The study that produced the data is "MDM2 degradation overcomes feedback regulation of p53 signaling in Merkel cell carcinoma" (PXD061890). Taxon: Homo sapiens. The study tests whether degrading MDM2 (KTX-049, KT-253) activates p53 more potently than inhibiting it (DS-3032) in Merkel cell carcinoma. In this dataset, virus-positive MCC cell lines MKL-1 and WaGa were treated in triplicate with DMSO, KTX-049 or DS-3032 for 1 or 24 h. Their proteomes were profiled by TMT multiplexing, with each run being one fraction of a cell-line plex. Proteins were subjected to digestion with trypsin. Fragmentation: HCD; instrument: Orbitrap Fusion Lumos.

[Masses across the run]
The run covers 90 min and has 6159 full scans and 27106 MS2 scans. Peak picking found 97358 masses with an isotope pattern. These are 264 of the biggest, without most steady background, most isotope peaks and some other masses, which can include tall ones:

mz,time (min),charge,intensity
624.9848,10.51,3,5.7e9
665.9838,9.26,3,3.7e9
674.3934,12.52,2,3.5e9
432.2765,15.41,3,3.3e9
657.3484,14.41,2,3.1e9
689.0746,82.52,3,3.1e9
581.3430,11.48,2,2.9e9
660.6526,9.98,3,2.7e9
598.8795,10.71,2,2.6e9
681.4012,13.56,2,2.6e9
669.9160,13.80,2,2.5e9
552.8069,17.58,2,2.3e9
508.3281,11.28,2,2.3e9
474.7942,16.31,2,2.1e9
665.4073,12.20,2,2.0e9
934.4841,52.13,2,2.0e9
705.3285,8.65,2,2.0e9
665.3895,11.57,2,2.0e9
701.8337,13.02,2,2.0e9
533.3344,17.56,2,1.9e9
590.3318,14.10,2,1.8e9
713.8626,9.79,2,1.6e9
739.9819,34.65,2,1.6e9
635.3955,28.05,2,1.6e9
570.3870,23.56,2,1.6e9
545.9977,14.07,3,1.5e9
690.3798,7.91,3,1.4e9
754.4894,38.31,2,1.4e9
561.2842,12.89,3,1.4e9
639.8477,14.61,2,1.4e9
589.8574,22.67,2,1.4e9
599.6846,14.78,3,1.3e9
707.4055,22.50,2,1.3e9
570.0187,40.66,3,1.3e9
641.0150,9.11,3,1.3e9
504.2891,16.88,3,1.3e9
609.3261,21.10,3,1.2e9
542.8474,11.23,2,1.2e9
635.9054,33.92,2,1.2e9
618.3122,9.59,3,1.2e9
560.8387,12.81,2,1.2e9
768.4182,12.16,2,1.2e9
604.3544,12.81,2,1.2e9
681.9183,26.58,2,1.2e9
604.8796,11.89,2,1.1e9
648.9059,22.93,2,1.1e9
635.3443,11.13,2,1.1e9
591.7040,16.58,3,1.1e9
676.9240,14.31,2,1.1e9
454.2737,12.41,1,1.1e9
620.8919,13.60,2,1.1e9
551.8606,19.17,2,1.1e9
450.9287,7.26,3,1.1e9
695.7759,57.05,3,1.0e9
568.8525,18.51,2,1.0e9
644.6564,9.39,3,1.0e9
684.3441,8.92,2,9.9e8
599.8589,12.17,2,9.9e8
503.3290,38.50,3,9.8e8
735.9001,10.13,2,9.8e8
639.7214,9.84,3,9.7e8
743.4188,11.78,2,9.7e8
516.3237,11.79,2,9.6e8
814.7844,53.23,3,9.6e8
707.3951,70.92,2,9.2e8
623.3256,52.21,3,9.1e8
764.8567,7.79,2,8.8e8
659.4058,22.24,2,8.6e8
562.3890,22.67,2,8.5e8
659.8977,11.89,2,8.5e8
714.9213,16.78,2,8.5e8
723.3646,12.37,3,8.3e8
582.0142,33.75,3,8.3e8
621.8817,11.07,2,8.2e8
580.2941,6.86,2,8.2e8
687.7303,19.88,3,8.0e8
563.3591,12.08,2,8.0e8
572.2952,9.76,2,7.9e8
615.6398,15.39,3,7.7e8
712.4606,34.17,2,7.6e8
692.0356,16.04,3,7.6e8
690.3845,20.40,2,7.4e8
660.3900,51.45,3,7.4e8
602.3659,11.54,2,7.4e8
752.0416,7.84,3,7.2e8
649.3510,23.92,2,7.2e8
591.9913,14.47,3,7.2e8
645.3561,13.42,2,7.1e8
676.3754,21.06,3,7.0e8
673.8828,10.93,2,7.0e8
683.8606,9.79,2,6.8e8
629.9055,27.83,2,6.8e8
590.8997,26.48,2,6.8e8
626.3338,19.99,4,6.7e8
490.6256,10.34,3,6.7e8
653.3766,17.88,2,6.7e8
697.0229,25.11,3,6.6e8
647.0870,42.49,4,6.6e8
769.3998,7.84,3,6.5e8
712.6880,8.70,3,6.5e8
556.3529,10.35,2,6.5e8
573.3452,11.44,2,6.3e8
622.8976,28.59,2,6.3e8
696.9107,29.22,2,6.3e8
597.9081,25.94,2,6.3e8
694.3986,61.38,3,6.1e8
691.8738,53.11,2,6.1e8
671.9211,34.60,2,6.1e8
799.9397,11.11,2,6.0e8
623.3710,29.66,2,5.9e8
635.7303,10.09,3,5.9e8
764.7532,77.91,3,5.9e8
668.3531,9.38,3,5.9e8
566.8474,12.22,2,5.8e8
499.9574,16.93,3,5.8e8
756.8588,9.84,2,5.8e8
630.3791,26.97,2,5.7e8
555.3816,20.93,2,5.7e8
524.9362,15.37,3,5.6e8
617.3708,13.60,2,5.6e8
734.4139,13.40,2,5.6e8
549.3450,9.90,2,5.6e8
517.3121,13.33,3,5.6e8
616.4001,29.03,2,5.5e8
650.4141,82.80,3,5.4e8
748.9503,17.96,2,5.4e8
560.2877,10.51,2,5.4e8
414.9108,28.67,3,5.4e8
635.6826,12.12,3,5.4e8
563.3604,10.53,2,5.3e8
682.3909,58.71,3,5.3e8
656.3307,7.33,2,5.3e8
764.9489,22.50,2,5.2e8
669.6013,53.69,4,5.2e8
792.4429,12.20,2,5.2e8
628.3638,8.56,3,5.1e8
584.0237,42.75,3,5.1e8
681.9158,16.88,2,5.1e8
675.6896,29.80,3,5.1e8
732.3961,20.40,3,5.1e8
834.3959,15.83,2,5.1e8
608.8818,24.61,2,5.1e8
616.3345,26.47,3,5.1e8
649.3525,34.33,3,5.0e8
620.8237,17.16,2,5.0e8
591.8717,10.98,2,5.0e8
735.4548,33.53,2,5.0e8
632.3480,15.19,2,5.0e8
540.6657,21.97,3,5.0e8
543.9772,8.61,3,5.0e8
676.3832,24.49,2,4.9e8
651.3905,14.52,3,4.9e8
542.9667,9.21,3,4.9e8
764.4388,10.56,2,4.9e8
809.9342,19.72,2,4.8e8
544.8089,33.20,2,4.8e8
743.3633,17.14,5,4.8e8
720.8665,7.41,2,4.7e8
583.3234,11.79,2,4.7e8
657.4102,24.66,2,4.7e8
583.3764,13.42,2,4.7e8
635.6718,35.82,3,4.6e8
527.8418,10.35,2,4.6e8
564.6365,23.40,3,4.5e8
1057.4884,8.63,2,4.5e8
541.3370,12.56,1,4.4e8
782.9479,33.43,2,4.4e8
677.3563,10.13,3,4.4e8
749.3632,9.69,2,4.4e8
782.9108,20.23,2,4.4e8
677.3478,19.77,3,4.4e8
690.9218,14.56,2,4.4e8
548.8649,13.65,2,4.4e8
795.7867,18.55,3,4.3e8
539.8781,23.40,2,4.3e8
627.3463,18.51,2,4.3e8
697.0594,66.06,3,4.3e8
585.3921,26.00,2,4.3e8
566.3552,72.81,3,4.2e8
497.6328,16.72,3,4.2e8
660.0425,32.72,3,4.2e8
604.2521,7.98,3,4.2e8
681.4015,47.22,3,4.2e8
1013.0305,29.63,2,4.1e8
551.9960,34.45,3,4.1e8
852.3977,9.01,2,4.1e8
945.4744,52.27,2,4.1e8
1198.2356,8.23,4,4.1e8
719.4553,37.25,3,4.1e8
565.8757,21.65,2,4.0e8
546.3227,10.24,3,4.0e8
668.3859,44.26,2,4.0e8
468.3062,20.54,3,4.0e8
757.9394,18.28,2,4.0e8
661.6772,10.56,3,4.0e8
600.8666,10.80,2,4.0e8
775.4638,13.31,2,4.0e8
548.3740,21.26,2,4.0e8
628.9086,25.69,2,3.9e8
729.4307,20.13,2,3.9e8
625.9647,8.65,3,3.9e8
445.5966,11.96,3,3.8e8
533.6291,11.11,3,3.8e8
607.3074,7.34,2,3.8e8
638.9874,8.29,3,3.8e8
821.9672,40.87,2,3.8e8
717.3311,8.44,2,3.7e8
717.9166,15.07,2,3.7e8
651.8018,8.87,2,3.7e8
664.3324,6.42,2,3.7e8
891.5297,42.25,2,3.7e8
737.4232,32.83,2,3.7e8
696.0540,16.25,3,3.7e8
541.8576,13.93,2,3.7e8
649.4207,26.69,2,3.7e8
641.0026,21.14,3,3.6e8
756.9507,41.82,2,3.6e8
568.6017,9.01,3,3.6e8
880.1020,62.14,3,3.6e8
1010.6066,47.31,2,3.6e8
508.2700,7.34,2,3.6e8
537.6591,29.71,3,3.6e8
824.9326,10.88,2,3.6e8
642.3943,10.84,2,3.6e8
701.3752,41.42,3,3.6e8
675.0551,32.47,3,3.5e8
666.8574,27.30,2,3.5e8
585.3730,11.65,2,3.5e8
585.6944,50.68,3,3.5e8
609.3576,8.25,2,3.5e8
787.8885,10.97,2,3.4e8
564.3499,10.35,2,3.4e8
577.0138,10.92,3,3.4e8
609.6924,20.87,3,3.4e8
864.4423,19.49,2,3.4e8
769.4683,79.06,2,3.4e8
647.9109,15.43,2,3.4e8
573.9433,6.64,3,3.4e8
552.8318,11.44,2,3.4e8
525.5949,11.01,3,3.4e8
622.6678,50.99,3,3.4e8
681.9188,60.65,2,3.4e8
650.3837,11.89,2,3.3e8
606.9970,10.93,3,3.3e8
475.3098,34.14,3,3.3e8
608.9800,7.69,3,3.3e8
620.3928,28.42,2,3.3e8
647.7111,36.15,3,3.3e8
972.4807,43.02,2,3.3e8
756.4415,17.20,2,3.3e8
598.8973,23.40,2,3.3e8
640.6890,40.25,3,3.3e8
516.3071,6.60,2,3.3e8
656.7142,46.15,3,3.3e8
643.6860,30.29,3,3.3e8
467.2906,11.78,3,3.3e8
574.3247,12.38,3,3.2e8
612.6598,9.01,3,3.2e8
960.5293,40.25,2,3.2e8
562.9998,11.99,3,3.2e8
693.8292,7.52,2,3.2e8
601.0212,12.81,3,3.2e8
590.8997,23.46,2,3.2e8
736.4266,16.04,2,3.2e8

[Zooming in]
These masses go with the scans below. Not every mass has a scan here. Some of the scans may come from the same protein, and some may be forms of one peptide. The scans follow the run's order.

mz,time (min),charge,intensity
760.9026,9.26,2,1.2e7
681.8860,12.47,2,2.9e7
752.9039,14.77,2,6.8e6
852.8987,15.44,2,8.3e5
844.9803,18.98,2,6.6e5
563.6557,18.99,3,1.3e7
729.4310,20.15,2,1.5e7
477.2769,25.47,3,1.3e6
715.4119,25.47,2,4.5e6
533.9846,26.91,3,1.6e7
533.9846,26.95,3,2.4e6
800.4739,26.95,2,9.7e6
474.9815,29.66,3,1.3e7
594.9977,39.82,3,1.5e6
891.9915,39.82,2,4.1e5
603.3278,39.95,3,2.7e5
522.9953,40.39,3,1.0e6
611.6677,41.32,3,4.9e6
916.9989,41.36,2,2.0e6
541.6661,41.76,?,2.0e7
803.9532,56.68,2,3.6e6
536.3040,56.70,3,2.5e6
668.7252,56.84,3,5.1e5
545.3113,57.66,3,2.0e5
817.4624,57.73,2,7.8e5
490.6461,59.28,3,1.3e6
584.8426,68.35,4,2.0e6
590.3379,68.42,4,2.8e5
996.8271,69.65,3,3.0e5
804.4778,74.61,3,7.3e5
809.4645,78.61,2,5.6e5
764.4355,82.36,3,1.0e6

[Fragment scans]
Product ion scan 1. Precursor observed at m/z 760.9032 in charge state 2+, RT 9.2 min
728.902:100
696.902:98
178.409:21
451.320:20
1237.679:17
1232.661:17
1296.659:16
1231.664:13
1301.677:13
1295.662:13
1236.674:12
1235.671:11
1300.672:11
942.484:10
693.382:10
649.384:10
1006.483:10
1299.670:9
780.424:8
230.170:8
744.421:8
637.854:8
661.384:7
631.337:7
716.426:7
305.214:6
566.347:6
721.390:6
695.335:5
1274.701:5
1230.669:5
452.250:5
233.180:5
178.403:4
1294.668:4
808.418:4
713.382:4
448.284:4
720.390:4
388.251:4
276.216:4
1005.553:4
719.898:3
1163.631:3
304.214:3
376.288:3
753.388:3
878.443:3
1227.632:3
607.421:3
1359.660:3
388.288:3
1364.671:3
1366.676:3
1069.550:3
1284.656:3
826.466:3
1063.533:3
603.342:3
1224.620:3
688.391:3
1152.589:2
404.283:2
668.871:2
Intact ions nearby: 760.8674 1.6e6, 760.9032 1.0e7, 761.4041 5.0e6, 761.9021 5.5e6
Leading candidate: (+304.21)-M(+15.99)NEIM(+15.99)DK(+304.21)
Match confidence: 90%
Other possibilities: -
Source protein: BRCA2 and CDKN1A-interacting protein (BCCIP, Q9P287)
Explained peaks:
728.902: prec-CH4SO 2+
451.320: y1
649.384: y3-CH4SO
1006.483: b6-CH4SO
780.424: a4
744.421: b4-CH4SO
631.337: b3-CH4SO
305.214: cleaved tag
566.347: y2
695.335: b3
452.250: b1
808.418: b4
713.382: y3
1005.553: y6-CH4SO
1069.550: y6
826.466: y4

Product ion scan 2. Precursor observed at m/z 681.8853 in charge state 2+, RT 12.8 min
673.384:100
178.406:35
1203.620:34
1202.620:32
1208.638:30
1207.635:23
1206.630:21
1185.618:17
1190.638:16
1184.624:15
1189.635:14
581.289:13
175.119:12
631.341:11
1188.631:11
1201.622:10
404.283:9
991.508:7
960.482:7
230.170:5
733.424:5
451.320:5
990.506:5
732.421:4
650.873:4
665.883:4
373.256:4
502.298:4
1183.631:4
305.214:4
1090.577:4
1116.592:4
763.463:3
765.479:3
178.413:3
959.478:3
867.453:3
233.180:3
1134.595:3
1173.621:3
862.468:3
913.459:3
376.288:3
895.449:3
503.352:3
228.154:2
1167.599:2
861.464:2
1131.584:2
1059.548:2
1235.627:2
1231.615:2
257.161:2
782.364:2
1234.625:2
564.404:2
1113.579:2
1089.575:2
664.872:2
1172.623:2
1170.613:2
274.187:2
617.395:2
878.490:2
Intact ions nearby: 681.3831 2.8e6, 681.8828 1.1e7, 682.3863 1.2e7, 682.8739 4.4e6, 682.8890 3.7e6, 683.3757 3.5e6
Leading candidate: (+304.21)-VVNDEEVVR
Match confidence: 90%
Other possibilities: -
Source protein: Small subunit processome component 20 homolog (UTP20, O75691)
Explained peaks:
175.119: y1
631.341: y5
404.283: b1
990.506: b6
732.421: b4
373.256: y3
502.298: y4
305.214: cleaved tag
959.478: y8
376.288: a1
503.352: b2
861.464: b5
257.161: y2-NH3
1089.575: b7
274.187: y2
617.395: b3

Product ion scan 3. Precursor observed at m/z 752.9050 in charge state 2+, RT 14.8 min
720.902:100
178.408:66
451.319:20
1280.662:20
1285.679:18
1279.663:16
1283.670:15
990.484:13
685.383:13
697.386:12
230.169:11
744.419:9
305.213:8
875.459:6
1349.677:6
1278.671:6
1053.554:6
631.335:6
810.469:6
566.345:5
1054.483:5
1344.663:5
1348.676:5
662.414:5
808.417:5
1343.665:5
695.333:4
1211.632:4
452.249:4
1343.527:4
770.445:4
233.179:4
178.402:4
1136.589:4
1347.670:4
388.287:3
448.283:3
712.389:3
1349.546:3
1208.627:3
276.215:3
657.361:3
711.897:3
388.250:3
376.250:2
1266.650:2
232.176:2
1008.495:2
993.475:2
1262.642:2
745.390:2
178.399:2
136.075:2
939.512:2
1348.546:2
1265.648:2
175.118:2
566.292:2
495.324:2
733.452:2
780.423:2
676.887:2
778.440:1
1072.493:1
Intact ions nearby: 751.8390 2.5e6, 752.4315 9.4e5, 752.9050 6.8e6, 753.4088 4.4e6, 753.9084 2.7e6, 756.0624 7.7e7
Against scan 1, the neutral mass is about 16.00 Da lighter. Shared peaks include scan 1's b1, b3, b4, y1 and y2. Moved by the same mass: that scan's y3 to 697.386, y4 to 810.469, y6 to 1053.554.
Leading candidate: (+304.21)-M(+15.99)NEIMDK(+304.21)
Match confidence: 90%
Other possibilities: -
Source protein: BRCA2 and CDKN1A-interacting protein (BCCIP, Q9P287)
Explained peaks:
720.902: prec-CH4SO 2+
451.319: y1
990.484: b6-CH4SO
697.386: y3
744.419: b4-CH4SO
305.213: cleaved tag
875.459: b5-CH4SO
1053.554: y6
631.335: b3-CH4SO
810.469: y4
566.345: y2
1054.483: b6
808.417: b4
695.333: b3
452.249: b1
939.512: y5
566.292: b2
780.423: a4

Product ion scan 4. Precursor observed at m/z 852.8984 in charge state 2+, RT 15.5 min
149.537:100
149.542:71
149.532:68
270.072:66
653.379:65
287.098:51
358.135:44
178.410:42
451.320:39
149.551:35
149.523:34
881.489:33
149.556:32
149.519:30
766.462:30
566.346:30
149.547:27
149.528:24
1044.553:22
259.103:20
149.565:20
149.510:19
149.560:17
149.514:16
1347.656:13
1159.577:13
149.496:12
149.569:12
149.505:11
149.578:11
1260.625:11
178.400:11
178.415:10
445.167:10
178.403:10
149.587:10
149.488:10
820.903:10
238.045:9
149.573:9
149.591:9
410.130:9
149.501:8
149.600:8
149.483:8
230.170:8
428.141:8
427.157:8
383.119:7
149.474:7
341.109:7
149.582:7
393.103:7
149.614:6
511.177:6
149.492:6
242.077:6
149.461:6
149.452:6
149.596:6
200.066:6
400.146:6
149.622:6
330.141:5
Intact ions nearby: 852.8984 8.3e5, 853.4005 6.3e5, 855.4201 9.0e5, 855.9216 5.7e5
Leading candidate: no reliable match

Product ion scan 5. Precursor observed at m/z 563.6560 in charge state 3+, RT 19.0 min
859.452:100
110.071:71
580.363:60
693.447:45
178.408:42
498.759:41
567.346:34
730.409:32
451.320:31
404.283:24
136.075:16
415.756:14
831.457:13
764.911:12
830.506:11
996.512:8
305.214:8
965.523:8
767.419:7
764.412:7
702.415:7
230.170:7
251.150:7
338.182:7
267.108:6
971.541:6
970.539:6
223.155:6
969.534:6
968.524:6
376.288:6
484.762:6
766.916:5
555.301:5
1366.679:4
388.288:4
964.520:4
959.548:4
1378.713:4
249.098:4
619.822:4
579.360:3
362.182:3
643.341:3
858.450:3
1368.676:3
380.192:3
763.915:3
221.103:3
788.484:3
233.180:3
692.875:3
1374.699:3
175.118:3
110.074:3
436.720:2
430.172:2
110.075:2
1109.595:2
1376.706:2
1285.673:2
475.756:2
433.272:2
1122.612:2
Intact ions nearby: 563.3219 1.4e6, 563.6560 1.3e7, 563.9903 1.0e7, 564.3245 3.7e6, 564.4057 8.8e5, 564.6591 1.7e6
Leading candidate: (+304.21)-VYYEHLEK(+304.21)
Match confidence: 99%
Other possibilities: -
Source protein: Small subunit processome component 20 homolog (UTP20, O75691)
Explained peaks:
859.452: b4
110.071: immonium H
580.363: y2
693.447: y3
498.759: b5 2+
567.346: b2
730.409: b3
451.320: y1
404.283: b1
136.075: immonium Y
415.756: y4 2+
831.457: a4
830.506: y4
996.512: b5
305.214: cleaved tag
702.415: a3
251.150: HL internal
267.108: EH internal
223.155: HL-CO internal
376.288: a1
555.301: b6 2+
959.548: y5
249.098: EH-H2O internal
619.822: b7 2+
362.182: EHL-H2O internal
643.341: y7 2+
380.192: EHL internal
430.172: YEH internal
1109.595: b6
1285.673: y7
1122.612: y6

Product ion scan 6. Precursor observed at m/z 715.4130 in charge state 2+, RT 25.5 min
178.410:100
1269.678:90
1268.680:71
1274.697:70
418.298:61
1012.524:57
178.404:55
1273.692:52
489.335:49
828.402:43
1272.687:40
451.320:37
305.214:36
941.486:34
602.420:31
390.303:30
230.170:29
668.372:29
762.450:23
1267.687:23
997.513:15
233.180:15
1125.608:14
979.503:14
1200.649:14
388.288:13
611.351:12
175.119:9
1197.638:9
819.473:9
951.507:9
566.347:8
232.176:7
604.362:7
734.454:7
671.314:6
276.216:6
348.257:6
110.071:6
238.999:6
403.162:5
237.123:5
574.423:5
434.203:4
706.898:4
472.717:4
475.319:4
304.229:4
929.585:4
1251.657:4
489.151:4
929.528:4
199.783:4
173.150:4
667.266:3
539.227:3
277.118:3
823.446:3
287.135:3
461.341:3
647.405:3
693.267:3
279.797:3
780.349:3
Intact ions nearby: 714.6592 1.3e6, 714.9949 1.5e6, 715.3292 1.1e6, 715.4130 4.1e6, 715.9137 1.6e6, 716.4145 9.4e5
Leading candidate: (+304.21)-LALC(+57.02)GC(+57.02)K(+304.21)
Match confidence: 99%
Other possibilities: -
Source protein: Small subunit processome component 20 homolog (UTP20, O75691)
Explained peaks:
418.298: b1
1012.524: y6
489.335: b2
828.402: y4
451.320: y1
305.214: cleaved tag
941.486: y5
602.420: b3
390.303: a1
668.372: y3
762.450: b4
979.503: b6
611.351: y2
819.473: b5
951.507: a6
734.454: a4
574.423: a3
706.898: prec-NH3 2+
461.341: a2

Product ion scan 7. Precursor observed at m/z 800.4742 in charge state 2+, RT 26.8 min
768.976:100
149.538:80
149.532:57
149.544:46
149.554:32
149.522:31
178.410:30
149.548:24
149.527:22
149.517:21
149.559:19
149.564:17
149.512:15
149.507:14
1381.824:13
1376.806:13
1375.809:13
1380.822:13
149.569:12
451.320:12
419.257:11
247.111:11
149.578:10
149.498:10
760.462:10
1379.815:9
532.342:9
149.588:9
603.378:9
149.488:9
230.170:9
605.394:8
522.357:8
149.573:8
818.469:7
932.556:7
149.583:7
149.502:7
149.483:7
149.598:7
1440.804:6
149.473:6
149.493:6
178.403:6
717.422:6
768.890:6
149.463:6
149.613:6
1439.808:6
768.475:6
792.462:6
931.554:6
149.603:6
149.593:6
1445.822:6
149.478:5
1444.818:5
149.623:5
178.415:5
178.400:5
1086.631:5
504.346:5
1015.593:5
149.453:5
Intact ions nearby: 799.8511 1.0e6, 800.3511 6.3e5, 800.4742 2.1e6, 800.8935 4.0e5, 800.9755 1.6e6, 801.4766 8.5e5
Leading candidate: (+304.21)-NIANTLM(+15.99)AK(+304.21)
Match confidence: 90%
Other possibilities: -
Source protein: Pre-mRNA-processing factor 6 (PRPF6, O94906)
Explained peaks:
451.320: y1
419.257: b1
532.342: b2
603.378: b3
605.394: y3-CH4SO
522.357: y2
818.469: b5
717.422: b4
768.475: prec-CH4SO 2+
931.554: b6
504.346: a2

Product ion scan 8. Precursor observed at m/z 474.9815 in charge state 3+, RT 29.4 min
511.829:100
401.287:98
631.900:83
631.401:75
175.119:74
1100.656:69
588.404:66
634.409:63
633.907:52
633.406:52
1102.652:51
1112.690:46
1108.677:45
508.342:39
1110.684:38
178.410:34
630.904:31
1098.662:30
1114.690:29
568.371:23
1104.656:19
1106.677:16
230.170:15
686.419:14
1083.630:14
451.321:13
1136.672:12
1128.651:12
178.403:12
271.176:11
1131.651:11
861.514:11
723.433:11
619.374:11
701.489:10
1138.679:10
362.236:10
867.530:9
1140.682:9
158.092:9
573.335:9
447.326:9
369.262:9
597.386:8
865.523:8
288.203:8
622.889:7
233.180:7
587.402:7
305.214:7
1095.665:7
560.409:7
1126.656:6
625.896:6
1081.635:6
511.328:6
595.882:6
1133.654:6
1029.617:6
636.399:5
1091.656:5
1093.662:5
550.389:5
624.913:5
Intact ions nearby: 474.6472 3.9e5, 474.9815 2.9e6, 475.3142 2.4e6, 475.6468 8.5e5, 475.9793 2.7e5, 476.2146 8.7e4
Leading candidate: (+304.21)-K(+304.21)IGDILR
Match confidence: 98%
Other possibilities: -
Source protein: Pre-mRNA-processing factor 6 (PRPF6, O94906)
Explained peaks:
511.829: b4 2+
401.287: y3
175.119: y1
568.371: b5 2+
686.419: y6
271.176: y2-NH3
158.092: y1-NH3
573.335: y5
369.262: b1 2+
288.203: y2
305.214: cleaved tag
624.913: b6 2+

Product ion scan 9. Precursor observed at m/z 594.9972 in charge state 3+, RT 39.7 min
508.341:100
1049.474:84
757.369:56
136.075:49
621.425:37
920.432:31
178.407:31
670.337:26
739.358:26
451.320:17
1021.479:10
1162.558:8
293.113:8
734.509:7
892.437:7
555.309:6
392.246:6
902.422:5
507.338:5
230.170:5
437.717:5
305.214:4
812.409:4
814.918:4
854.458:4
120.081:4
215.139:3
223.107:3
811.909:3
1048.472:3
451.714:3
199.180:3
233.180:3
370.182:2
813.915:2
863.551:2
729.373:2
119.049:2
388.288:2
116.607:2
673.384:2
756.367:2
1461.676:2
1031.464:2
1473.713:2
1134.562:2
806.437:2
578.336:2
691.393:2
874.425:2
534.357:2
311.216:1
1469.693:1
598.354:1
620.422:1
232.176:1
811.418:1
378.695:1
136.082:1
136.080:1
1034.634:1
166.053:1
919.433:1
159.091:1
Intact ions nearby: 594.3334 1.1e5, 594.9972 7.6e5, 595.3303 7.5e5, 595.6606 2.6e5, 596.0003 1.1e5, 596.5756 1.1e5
Leading candidate: (+304.21)-SYDSYEILGK(+304.21)
Match confidence: 99%
Other possibilities: -
Source protein: Small subunit processome component 20 homolog (UTP20, O75691)
Explained peaks:
508.341: y2
1049.474: b6
757.369: b4
136.075: immonium Y
621.425: y3
920.432: b5
670.337: b3
739.358: b4-H2O
451.320: y1
1021.479: a6
1162.558: b7
293.113: YE internal
734.509: y4
892.437: a5
555.309: b2
392.246: b1
902.422: b5-H2O
305.214: cleaved tag
863.551: y5
729.373: a4
1031.464: b6-H2O
1134.562: a7
311.216: y3 2+

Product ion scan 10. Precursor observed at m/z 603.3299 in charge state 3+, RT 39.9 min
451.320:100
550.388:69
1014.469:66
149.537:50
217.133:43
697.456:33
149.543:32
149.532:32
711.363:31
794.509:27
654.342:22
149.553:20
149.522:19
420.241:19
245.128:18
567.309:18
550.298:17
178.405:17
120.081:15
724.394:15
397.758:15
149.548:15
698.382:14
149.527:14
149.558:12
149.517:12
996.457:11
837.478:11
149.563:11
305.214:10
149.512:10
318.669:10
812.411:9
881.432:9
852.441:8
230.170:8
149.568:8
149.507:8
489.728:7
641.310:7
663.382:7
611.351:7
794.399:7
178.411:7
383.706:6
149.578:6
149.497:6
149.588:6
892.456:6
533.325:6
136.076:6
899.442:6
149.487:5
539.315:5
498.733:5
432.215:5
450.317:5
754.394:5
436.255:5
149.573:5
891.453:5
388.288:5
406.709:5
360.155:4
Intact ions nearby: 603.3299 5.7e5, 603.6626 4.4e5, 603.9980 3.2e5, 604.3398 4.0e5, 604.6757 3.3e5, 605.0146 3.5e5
Leading candidate: (+304.21)-DFSGTSDPFVK(+304.21)
Match confidence: 99%
Other possibilities: -
Source protein: Synaptotagmin-7 (SYT7, O43581)
Explained peaks:
451.320: y1
550.388: y2
1014.469: b7
217.133: PF-CO internal
697.456: y3
711.363: b4
794.509: y4
654.342: b3
420.241: b1
245.128: PF internal
567.309: b2
120.081: immonium F
397.758: y4 2+
996.457: b7-H2O
305.214: cleaved tag
812.411: b5
881.432: b6-H2O
794.399: b5-H2O
899.442: b6
539.315: a2
360.155: DPF internal
Another precursor seems to contribute: (+304.21)-MNLASEPQEVLHIGSAHNR [z=4] - b2 550.298, y6 641.310, b3 663.382, y7 754.394, y8 891.453

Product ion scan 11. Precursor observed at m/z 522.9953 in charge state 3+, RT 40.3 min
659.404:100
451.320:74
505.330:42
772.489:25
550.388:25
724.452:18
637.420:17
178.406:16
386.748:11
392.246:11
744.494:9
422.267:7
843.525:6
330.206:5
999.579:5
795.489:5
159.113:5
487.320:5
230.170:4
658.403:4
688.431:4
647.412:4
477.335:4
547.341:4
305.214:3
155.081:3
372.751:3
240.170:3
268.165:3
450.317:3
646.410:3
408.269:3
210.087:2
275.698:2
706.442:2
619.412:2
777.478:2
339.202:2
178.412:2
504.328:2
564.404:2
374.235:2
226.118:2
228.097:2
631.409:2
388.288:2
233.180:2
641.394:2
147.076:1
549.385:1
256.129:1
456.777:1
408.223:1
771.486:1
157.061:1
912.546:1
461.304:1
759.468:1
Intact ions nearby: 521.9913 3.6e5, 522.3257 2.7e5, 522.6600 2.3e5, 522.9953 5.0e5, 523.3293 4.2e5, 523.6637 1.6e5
Leading candidate: (+304.21)-SLPGLASSVK(+304.21)
Match confidence: 99%
Other possibilities: -
Source protein: Probable ATP-dependent RNA helicase DDX28 (DDX28, Q9NUL7)
Explained peaks:
659.404: b4
451.320: y1
505.330: b2
772.489: b5
550.388: y2
724.452: y4
637.420: y3
392.246: b1
744.494: a5
843.525: b6
999.579: b8-H2O
795.489: y5
487.320: b2-H2O
477.335: a2
305.214: cleaved tag
155.081: PG internal
268.165: LPG internal
275.698: y2 2+
706.442: y4-H2O
619.412: y3-H2O
777.478: y5-H2O
339.202: PGLA internal
631.409: a4
641.394: b4-H2O
912.546: b7-H2O

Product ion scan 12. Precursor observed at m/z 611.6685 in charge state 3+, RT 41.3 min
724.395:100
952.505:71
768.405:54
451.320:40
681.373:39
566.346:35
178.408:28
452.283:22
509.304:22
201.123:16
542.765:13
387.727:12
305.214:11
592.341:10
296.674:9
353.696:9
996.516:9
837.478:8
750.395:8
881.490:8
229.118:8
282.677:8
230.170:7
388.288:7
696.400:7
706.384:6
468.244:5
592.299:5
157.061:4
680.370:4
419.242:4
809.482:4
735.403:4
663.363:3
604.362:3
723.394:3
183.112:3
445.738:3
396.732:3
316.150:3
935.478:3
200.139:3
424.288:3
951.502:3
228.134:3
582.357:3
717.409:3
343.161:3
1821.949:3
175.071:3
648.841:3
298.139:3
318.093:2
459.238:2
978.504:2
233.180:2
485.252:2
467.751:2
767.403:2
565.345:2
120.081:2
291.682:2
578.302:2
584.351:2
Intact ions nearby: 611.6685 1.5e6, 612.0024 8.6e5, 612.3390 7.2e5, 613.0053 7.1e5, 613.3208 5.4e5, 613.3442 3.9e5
Leading candidate: (+304.21)-FGTNIDLSDDK(+304.21)
Match confidence: 99%
Other possibilities: -
Source protein: Lysine-specific demethylase 6A (KDM6A, O15550)
Explained peaks:
724.395: b4
952.505: b6
768.405: y4
451.320: y1
681.373: y3
566.346: y2
452.283: b1
509.304: b2
201.123: LS internal
305.214: cleaved tag
592.341: b3-H2O
996.516: y6
837.478: b5
750.395: y4-H2O
881.490: y5
229.118: ID internal
696.400: a4
706.384: b4-H2O
809.482: a5
663.363: y3-H2O
183.112: LS-H2O internal
316.150: DLS internal
935.478: b6-NH3
200.139: NI-CO internal
424.288: a1
228.134: NI internal
582.357: a3
343.161: NID internal
298.139: DLS-H2O internal
318.093: SDD internal
978.504: y6-H2O
120.081: immonium F

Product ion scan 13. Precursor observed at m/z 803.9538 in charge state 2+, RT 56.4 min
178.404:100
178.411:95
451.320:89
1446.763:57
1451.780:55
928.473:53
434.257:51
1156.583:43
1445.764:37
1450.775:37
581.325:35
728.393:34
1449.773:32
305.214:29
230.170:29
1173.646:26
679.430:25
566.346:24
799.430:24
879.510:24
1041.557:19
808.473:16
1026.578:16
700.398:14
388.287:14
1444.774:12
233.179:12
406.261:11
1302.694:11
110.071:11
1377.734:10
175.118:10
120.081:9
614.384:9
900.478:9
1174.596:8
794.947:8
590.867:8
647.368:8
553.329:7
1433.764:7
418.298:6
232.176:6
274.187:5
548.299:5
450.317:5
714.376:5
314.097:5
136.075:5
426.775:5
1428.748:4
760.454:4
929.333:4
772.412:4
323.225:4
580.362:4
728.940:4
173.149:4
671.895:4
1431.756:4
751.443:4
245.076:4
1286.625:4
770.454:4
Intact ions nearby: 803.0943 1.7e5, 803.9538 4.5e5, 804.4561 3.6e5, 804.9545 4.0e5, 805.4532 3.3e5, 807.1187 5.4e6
Leading candidate: (+304.21)-EFFAELDK(+304.21)
Match confidence: 99%
Other possibilities: -
Source protein: AF4/FMR2 family member 4 (AFF4, Q9UHB7)
Explained peaks:
451.320: y1
928.473: b5
434.257: b1
1156.583: b7
581.325: b2
728.393: b3
305.214: cleaved tag
1173.646: y7
679.430: y3
566.346: y2
799.430: b4
879.510: y5
1041.557: b6
808.473: y4
1026.578: y6
700.398: a3
406.261: a1
120.081: immonium F
900.478: a5
794.947: prec-H2O 2+
553.329: a2

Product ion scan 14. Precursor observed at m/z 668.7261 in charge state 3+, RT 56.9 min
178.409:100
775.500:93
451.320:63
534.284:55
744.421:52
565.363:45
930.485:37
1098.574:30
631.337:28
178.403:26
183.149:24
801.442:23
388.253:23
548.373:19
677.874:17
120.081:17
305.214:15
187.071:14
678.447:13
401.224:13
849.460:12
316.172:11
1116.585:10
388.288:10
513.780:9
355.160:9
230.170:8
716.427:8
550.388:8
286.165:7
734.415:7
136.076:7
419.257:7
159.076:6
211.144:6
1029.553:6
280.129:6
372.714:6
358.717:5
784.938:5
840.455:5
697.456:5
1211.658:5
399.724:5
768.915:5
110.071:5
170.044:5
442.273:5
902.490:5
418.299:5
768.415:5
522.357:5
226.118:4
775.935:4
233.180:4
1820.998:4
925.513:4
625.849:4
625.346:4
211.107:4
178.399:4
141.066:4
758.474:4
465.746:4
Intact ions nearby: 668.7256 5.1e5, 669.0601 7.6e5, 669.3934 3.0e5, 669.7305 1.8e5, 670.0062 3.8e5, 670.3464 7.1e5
Leading candidate: (+304.21)-NDPIGEVSIPLNK(+304.21)
Match confidence: 99%
Other possibilities: -
Source protein: Synaptotagmin-7 (SYT7, O43581)
Explained peaks:
775.500: y4
451.320: y1
534.284: b2
744.421: b4
565.363: y2
930.485: b6
1098.574: b8-H2O
631.337: b3
183.149: PI-CO internal
801.442: b5
388.253: y4 2+
305.214: cleaved tag
187.071: GE internal
678.447: y3
1116.585: b8
716.427: a4
419.257: b1
159.076: GE-CO internal
211.144: PI internal
1029.553: b7
1211.658: b9-H2O
902.490: a6
758.474: y4-NH3

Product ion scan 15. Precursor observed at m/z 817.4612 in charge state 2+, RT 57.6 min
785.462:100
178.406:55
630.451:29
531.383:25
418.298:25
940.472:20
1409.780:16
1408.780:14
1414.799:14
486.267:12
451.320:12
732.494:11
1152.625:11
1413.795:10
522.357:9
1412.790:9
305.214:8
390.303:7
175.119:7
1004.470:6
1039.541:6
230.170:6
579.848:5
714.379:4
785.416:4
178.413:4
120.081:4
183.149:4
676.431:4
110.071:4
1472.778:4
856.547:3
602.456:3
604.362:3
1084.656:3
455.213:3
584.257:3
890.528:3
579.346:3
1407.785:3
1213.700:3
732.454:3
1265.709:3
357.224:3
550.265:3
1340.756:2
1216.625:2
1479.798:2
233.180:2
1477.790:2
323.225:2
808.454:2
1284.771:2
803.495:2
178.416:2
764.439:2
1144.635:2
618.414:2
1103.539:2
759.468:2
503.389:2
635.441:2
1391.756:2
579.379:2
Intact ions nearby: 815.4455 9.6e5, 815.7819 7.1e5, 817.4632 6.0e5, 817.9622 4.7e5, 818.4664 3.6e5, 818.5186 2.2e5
Leading candidate: (+304.21)-LLVPEIDEVM(+15.99)R
Match confidence: 99%
Other possibilities: -
Source protein: Small subunit processome component 20 homolog (UTP20, O75691)
Explained peaks:
785.462: prec-CH4SO 2+
630.451: b3
531.383: b2
418.298: b1
940.472: y8-CH4SO
486.267: y4-CH4SO
1152.625: y10-CH4SO
305.214: cleaved tag
390.303: a1
175.119: y1
1004.470: y8
1039.541: y9-CH4SO
714.379: y6-CH4SO
856.547: b5
602.456: a3
1084.656: b7
455.213: PEID internal
584.257: PEIDE internal
1213.700: b8
357.224: y3-CH4SO
550.265: y4
1216.625: y10
808.454: prec-H2O 2+
1103.539: y9
503.389: a2

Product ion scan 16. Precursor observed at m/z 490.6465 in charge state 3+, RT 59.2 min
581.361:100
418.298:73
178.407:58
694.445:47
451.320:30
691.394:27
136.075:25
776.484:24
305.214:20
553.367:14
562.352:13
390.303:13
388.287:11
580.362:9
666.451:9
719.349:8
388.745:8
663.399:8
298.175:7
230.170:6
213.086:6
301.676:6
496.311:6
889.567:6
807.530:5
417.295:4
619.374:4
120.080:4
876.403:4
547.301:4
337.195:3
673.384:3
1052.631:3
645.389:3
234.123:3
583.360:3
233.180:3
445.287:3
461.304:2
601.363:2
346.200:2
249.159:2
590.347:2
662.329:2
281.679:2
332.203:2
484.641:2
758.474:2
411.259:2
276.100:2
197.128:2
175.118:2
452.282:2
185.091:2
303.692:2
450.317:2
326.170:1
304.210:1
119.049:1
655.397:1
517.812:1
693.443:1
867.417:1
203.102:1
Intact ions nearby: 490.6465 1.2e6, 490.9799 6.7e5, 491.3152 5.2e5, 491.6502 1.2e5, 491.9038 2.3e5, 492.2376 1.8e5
Leading candidate: (+304.21)-IYLLPDK(+304.21)
Match confidence: 98%
Other possibilities: -
Source protein: Synaptotagmin-7 (SYT7, O43581)
Explained peaks:
581.361: b2
418.298: b1
694.445: b3
451.320: y1
136.075: immonium Y
776.484: y4
305.214: cleaved tag
553.367: a2
390.303: a1
666.451: a3
388.745: y4 2+
663.399: y3
213.086: PD internal
889.567: y5
807.530: b4
1052.631: y6
645.389: y3-H2O
445.287: y5 2+
332.203: y3 2+
484.641: prec-H2O 3+
758.474: y4-H2O
185.091: PD-CO internal
326.170: LPD internal
517.812: y6-H2O 2+

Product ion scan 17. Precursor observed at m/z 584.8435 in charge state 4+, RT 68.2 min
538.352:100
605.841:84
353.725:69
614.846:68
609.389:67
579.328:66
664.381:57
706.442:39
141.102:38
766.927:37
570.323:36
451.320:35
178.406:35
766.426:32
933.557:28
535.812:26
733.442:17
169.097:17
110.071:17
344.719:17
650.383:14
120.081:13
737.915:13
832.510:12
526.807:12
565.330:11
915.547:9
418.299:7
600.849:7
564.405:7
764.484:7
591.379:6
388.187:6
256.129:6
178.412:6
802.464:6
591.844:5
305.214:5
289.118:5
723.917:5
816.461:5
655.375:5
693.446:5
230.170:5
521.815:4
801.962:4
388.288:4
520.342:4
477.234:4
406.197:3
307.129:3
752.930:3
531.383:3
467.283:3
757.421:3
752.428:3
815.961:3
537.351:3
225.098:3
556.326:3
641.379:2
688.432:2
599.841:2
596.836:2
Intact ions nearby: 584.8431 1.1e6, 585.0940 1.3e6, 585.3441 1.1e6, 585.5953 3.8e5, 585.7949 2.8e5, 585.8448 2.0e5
Leading candidate: (+304.21)-ILSDVTHSAVFGVPASK(+304.21)
Match confidence: 99%
Other possibilities: -
Source protein: AP2-associated protein kinase 1 (AAK1, Q2M2I8)
Explained peaks:
538.352: y2
605.841: b9-H2O 2+
353.725: y4 2+
614.846: b9 2+
609.389: y3
579.328: b8 2+
664.381: b10 2+
706.442: y4
141.102: PA-CO internal
766.927: b12 2+ iso1
570.323: b8-H2O 2+
451.320: y1
766.426: b12 2+
933.557: b6
535.812: b7 2+
733.442: b4
169.097: PA internal
110.071: immonium H
344.719: y4-H2O 2+
120.081: immonium F
737.915: b11 2+
832.510: b5
526.807: b7-H2O 2+
915.547: b6-H2O
418.299: b1
591.379: y3-H2O
256.129: PAS internal
802.464: y13 2+
305.214: cleaved tag
816.461: b13 2+ iso1
655.375: b10-H2O 2+
520.342: y2-H2O
752.930: y12 2+
531.383: b2
757.421: b12-H2O 2+
815.961: b13 2+
225.098: HS internal
688.432: y4-H2O

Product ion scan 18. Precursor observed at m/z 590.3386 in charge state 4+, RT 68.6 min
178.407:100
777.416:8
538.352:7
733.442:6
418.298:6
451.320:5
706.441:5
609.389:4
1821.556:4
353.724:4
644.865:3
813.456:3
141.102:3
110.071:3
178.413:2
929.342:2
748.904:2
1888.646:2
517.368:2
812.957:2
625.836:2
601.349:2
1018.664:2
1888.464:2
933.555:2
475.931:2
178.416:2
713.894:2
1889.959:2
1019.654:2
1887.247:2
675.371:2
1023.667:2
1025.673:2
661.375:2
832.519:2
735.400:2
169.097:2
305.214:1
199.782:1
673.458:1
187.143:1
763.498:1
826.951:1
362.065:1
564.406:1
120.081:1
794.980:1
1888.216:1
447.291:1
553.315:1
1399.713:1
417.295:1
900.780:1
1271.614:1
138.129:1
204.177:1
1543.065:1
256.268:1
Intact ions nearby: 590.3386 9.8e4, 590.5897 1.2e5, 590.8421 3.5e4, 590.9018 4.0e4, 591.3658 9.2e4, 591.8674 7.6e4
Leading candidate: none found

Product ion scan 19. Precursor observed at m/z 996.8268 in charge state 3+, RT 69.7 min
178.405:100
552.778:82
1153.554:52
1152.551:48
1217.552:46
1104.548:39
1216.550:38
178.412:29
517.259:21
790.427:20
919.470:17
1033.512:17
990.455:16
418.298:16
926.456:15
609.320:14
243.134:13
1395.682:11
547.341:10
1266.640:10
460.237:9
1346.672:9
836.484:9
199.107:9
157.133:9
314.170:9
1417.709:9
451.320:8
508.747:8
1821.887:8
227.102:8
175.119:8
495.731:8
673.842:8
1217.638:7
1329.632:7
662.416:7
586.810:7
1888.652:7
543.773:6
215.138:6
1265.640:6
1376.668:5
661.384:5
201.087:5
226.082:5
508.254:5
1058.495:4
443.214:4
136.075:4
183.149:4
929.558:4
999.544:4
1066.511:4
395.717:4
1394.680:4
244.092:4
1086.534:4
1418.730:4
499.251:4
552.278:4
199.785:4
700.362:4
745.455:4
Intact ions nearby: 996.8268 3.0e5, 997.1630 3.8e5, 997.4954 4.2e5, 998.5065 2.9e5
Leading candidate: (+304.21)-IENEENAIEAIELPEPEAM(+15.99)ELER
Match confidence: 99%
Other possibilities: -
Source protein: Small subunit processome component 20 homolog (UTP20, O75691)
Explained peaks:
1153.554: y10-CH4SO iso1
1152.551: y10-CH4SO
1217.552: y10 iso1
1104.548: b7
1216.550: y10
790.427: b4
919.470: b5
1033.512: b6
990.455: y8
418.298: b1
926.456: y8-CH4SO
547.341: b2
1346.672: b9
314.170: AIE internal
1417.709: b10
175.119: y1
495.731: y8 2+
1217.638: b8
1329.632: y11
1265.640: y11-CH4SO
661.384: b3
443.214: EAIE internal
1394.680: y12-CH4SO
1086.534: b7-H2O
700.362: y6-CH4SO

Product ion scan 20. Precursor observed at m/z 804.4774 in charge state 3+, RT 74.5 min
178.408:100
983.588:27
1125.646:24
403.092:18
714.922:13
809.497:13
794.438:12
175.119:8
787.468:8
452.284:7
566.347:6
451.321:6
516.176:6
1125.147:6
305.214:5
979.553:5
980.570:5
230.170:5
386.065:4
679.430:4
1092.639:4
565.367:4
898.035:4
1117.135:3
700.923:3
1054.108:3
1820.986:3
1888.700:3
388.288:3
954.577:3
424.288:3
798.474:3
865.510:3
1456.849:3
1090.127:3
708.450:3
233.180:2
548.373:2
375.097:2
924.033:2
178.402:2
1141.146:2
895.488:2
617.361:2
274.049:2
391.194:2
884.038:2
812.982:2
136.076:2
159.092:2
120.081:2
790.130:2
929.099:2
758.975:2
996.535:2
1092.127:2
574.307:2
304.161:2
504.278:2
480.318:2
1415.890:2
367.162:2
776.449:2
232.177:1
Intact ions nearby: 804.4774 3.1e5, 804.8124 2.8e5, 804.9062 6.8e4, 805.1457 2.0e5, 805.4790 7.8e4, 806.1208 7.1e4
Leading candidate: (+304.21)-FLNDTTK(+304.21)PVGLLLSER
Match confidence: 99%
Other possibilities: -
Source protein: BRCA2 and CDKN1A-interacting protein (BCCIP, Q9P287)
Explained peaks:
983.588: y9
714.922: b7 2+
809.497: y12 2+
794.438: b4
175.119: y1
787.468: y7
452.284: b1
305.214: cleaved tag
980.570: y15 2+
565.367: b2
898.035: b11 2+
954.577: b12 2+
424.288: a1
798.474: prec-H2O 3+
708.450: y10 2+
924.033: y14 2+
895.488: b5
617.361: y5
391.194: y3
812.982: b9 2+
120.081: immonium F
758.975: y11 2+
996.535: b6
304.161: y2
504.278: y4
480.318: PVGLL internal
1415.890: y10

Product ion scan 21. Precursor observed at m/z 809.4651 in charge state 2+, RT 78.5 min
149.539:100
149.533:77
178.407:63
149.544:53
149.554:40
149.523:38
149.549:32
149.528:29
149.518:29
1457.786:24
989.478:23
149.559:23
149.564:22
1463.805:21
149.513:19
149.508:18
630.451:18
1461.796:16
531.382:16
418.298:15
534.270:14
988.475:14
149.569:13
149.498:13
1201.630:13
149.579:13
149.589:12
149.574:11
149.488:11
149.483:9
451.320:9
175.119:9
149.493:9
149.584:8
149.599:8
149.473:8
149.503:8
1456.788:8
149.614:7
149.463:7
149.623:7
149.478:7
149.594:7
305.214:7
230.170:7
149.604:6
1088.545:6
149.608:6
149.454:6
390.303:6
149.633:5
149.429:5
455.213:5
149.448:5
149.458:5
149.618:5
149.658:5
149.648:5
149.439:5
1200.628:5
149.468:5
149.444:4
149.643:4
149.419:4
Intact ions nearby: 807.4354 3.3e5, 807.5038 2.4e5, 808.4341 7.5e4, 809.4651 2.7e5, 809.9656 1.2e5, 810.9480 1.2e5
Relative to scan 15, the neutral mass is about 15.99 Da lighter. Recurring here: scan 15's b1, b2, b3 and y1. Moved by the same mass: that scan's y4 to 534.270, y8 to 988.475, y10 to 1200.628.
Leading candidate: (+304.21)-LLVPEIDEVMR
Match confidence: 90%
Other possibilities: -
Source protein: Small subunit processome component 20 homolog (UTP20, O75691)
Explained peaks:
630.451: b3
531.382: b2
418.298: b1
534.270: y4
988.475: y8
175.119: y1
305.214: cleaved tag
390.303: a1
1200.628: y10

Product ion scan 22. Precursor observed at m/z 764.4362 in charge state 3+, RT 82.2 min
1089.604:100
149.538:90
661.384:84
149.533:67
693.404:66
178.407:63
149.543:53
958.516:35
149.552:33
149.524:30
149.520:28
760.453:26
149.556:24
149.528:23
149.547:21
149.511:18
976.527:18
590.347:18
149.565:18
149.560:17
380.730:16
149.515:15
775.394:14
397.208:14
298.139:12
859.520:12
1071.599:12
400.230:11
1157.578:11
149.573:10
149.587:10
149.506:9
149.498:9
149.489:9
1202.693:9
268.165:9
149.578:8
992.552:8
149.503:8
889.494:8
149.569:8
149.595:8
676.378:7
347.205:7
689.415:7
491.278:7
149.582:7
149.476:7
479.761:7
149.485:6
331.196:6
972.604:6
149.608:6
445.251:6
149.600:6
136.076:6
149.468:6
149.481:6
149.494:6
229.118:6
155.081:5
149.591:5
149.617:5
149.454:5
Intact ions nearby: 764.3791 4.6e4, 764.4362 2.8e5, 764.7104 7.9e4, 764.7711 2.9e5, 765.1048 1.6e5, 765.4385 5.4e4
Leading candidate: (+304.21)-ADVAVESLIPGLEPPVPQR
Match confidence: 99%
Other possibilities: -
Source protein: AP2-associated protein kinase 1 (AAK1, Q2M2I8)
Explained peaks:
1089.604: b8
661.384: b4
693.404: y6
760.453: b5
976.527: b7
590.347: b3
397.208: PGLE internal
1071.599: b8-H2O
400.230: y3
1202.693: b9
268.165: IPG internal
992.552: y9
889.494: b6
676.378: y6-NH3
347.205: y6 2+
491.278: b2

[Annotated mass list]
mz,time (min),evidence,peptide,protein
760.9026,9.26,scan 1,(+304.21)-M(+15.99)NEIM(+15.99)DK(+304.21),BCCIP
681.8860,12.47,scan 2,(+304.21)-VVNDEEVVR,UTP20
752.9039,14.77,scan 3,(+304.21)-M(+15.99)NEIMDK(+304.21),BCCIP
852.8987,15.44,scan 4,no label,-
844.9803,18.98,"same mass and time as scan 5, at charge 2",(+304.21)-VYYEHLEK(+304.21),UTP20
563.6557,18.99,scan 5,(+304.21)-VYYEHLEK(+304.21),UTP20
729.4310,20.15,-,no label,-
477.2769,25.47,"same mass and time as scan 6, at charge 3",(+304.21)-LALC(+57.02)GC(+57.02)K(+304.21),UTP20
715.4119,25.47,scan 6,(+304.21)-LALC(+57.02)GC(+57.02)K(+304.21),UTP20
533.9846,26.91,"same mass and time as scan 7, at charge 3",(+304.21)-NIANTLM(+15.99)AK(+304.21),PRPF6
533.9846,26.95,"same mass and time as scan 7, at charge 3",(+304.21)-NIANTLM(+15.99)AK(+304.21),PRPF6
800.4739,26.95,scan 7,(+304.21)-NIANTLM(+15.99)AK(+304.21),PRPF6
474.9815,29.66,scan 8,(+304.21)-K(+304.21)IGDILR,PRPF6
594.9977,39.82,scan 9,(+304.21)-SYDSYEILGK(+304.21),UTP20
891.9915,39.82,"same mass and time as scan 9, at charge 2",(+304.21)-SYDSYEILGK(+304.21),UTP20
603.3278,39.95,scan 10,(+304.21)-DFSGTSDPFVK(+304.21),SYT7
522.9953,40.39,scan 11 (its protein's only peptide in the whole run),(+304.21)-SLPGLASSVK(+304.21),DDX28 (rests on one peptide)
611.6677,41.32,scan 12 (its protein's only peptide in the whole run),(+304.21)-FGTNIDLSDDK(+304.21),KDM6A (rests on one peptide)
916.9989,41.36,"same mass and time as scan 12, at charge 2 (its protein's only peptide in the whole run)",(+304.21)-FGTNIDLSDDK(+304.21),KDM6A (rests on one peptide)
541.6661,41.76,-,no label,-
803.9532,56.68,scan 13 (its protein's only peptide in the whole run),(+304.21)-EFFAELDK(+304.21),AFF4 (rests on one peptide)
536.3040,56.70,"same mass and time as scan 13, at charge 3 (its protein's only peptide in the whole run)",(+304.21)-EFFAELDK(+304.21),AFF4 (rests on one peptide)
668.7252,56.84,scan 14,(+304.21)-NDPIGEVSIPLNK(+304.21),SYT7
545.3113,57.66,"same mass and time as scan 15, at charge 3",(+304.21)-LLVPEIDEVM(+15.99)R,UTP20
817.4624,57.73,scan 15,(+304.21)-LLVPEIDEVM(+15.99)R,UTP20
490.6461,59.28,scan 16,(+304.21)-IYLLPDK(+304.21),SYT7
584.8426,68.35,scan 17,(+304.21)-ILSDVTHSAVFGVPASK(+304.21),AAK1
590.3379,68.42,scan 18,no label,-
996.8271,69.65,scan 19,(+304.21)-IENEENAIEAIELPEPEAM(+15.99)ELER,UTP20
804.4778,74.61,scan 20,(+304.21)-FLNDTTK(+304.21)PVGLLLSER,BCCIP
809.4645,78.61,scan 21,(+304.21)-LLVPEIDEVMR,UTP20
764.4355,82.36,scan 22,(+304.21)-ADVAVESLIPGLEPPVPQR,AAK1

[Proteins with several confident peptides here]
- Scans 1, 3 and 20: 2 peptides of BRCA2 and CDKN1A-interacting protein (BCCIP, Q9P287). These scans cover residues 168-183 and 301-307 of its 314 residues.
- Scans 2, 5, 6, 9, 15, 19 and 21: 6 peptides of Small subunit processome component 20 homolog (UTP20, O75691). These scans cover residues 613-619, 758-765, 1698-1720, 1812-1820, 1961-1970 and 2236-2246 of its 2785 residues.
- Scans 7 and 8: 2 peptides of Pre-mRNA-processing factor 6 (PRPF6, O94906). These scans cover residues 794-802 and 925-931 of its 941 residues.
- Scans 10, 14 and 16: 3 peptides of Synaptotagmin-7 (SYT7, O43581). These scans cover residues 166-183 and 232-244 of its 403 residues.
- Scans 17 and 22: 2 peptides of AP2-associated protein kinase 1 (AAK1, Q2M2I8). These scans cover residues 635-651 and 825-843 of its 961 residues.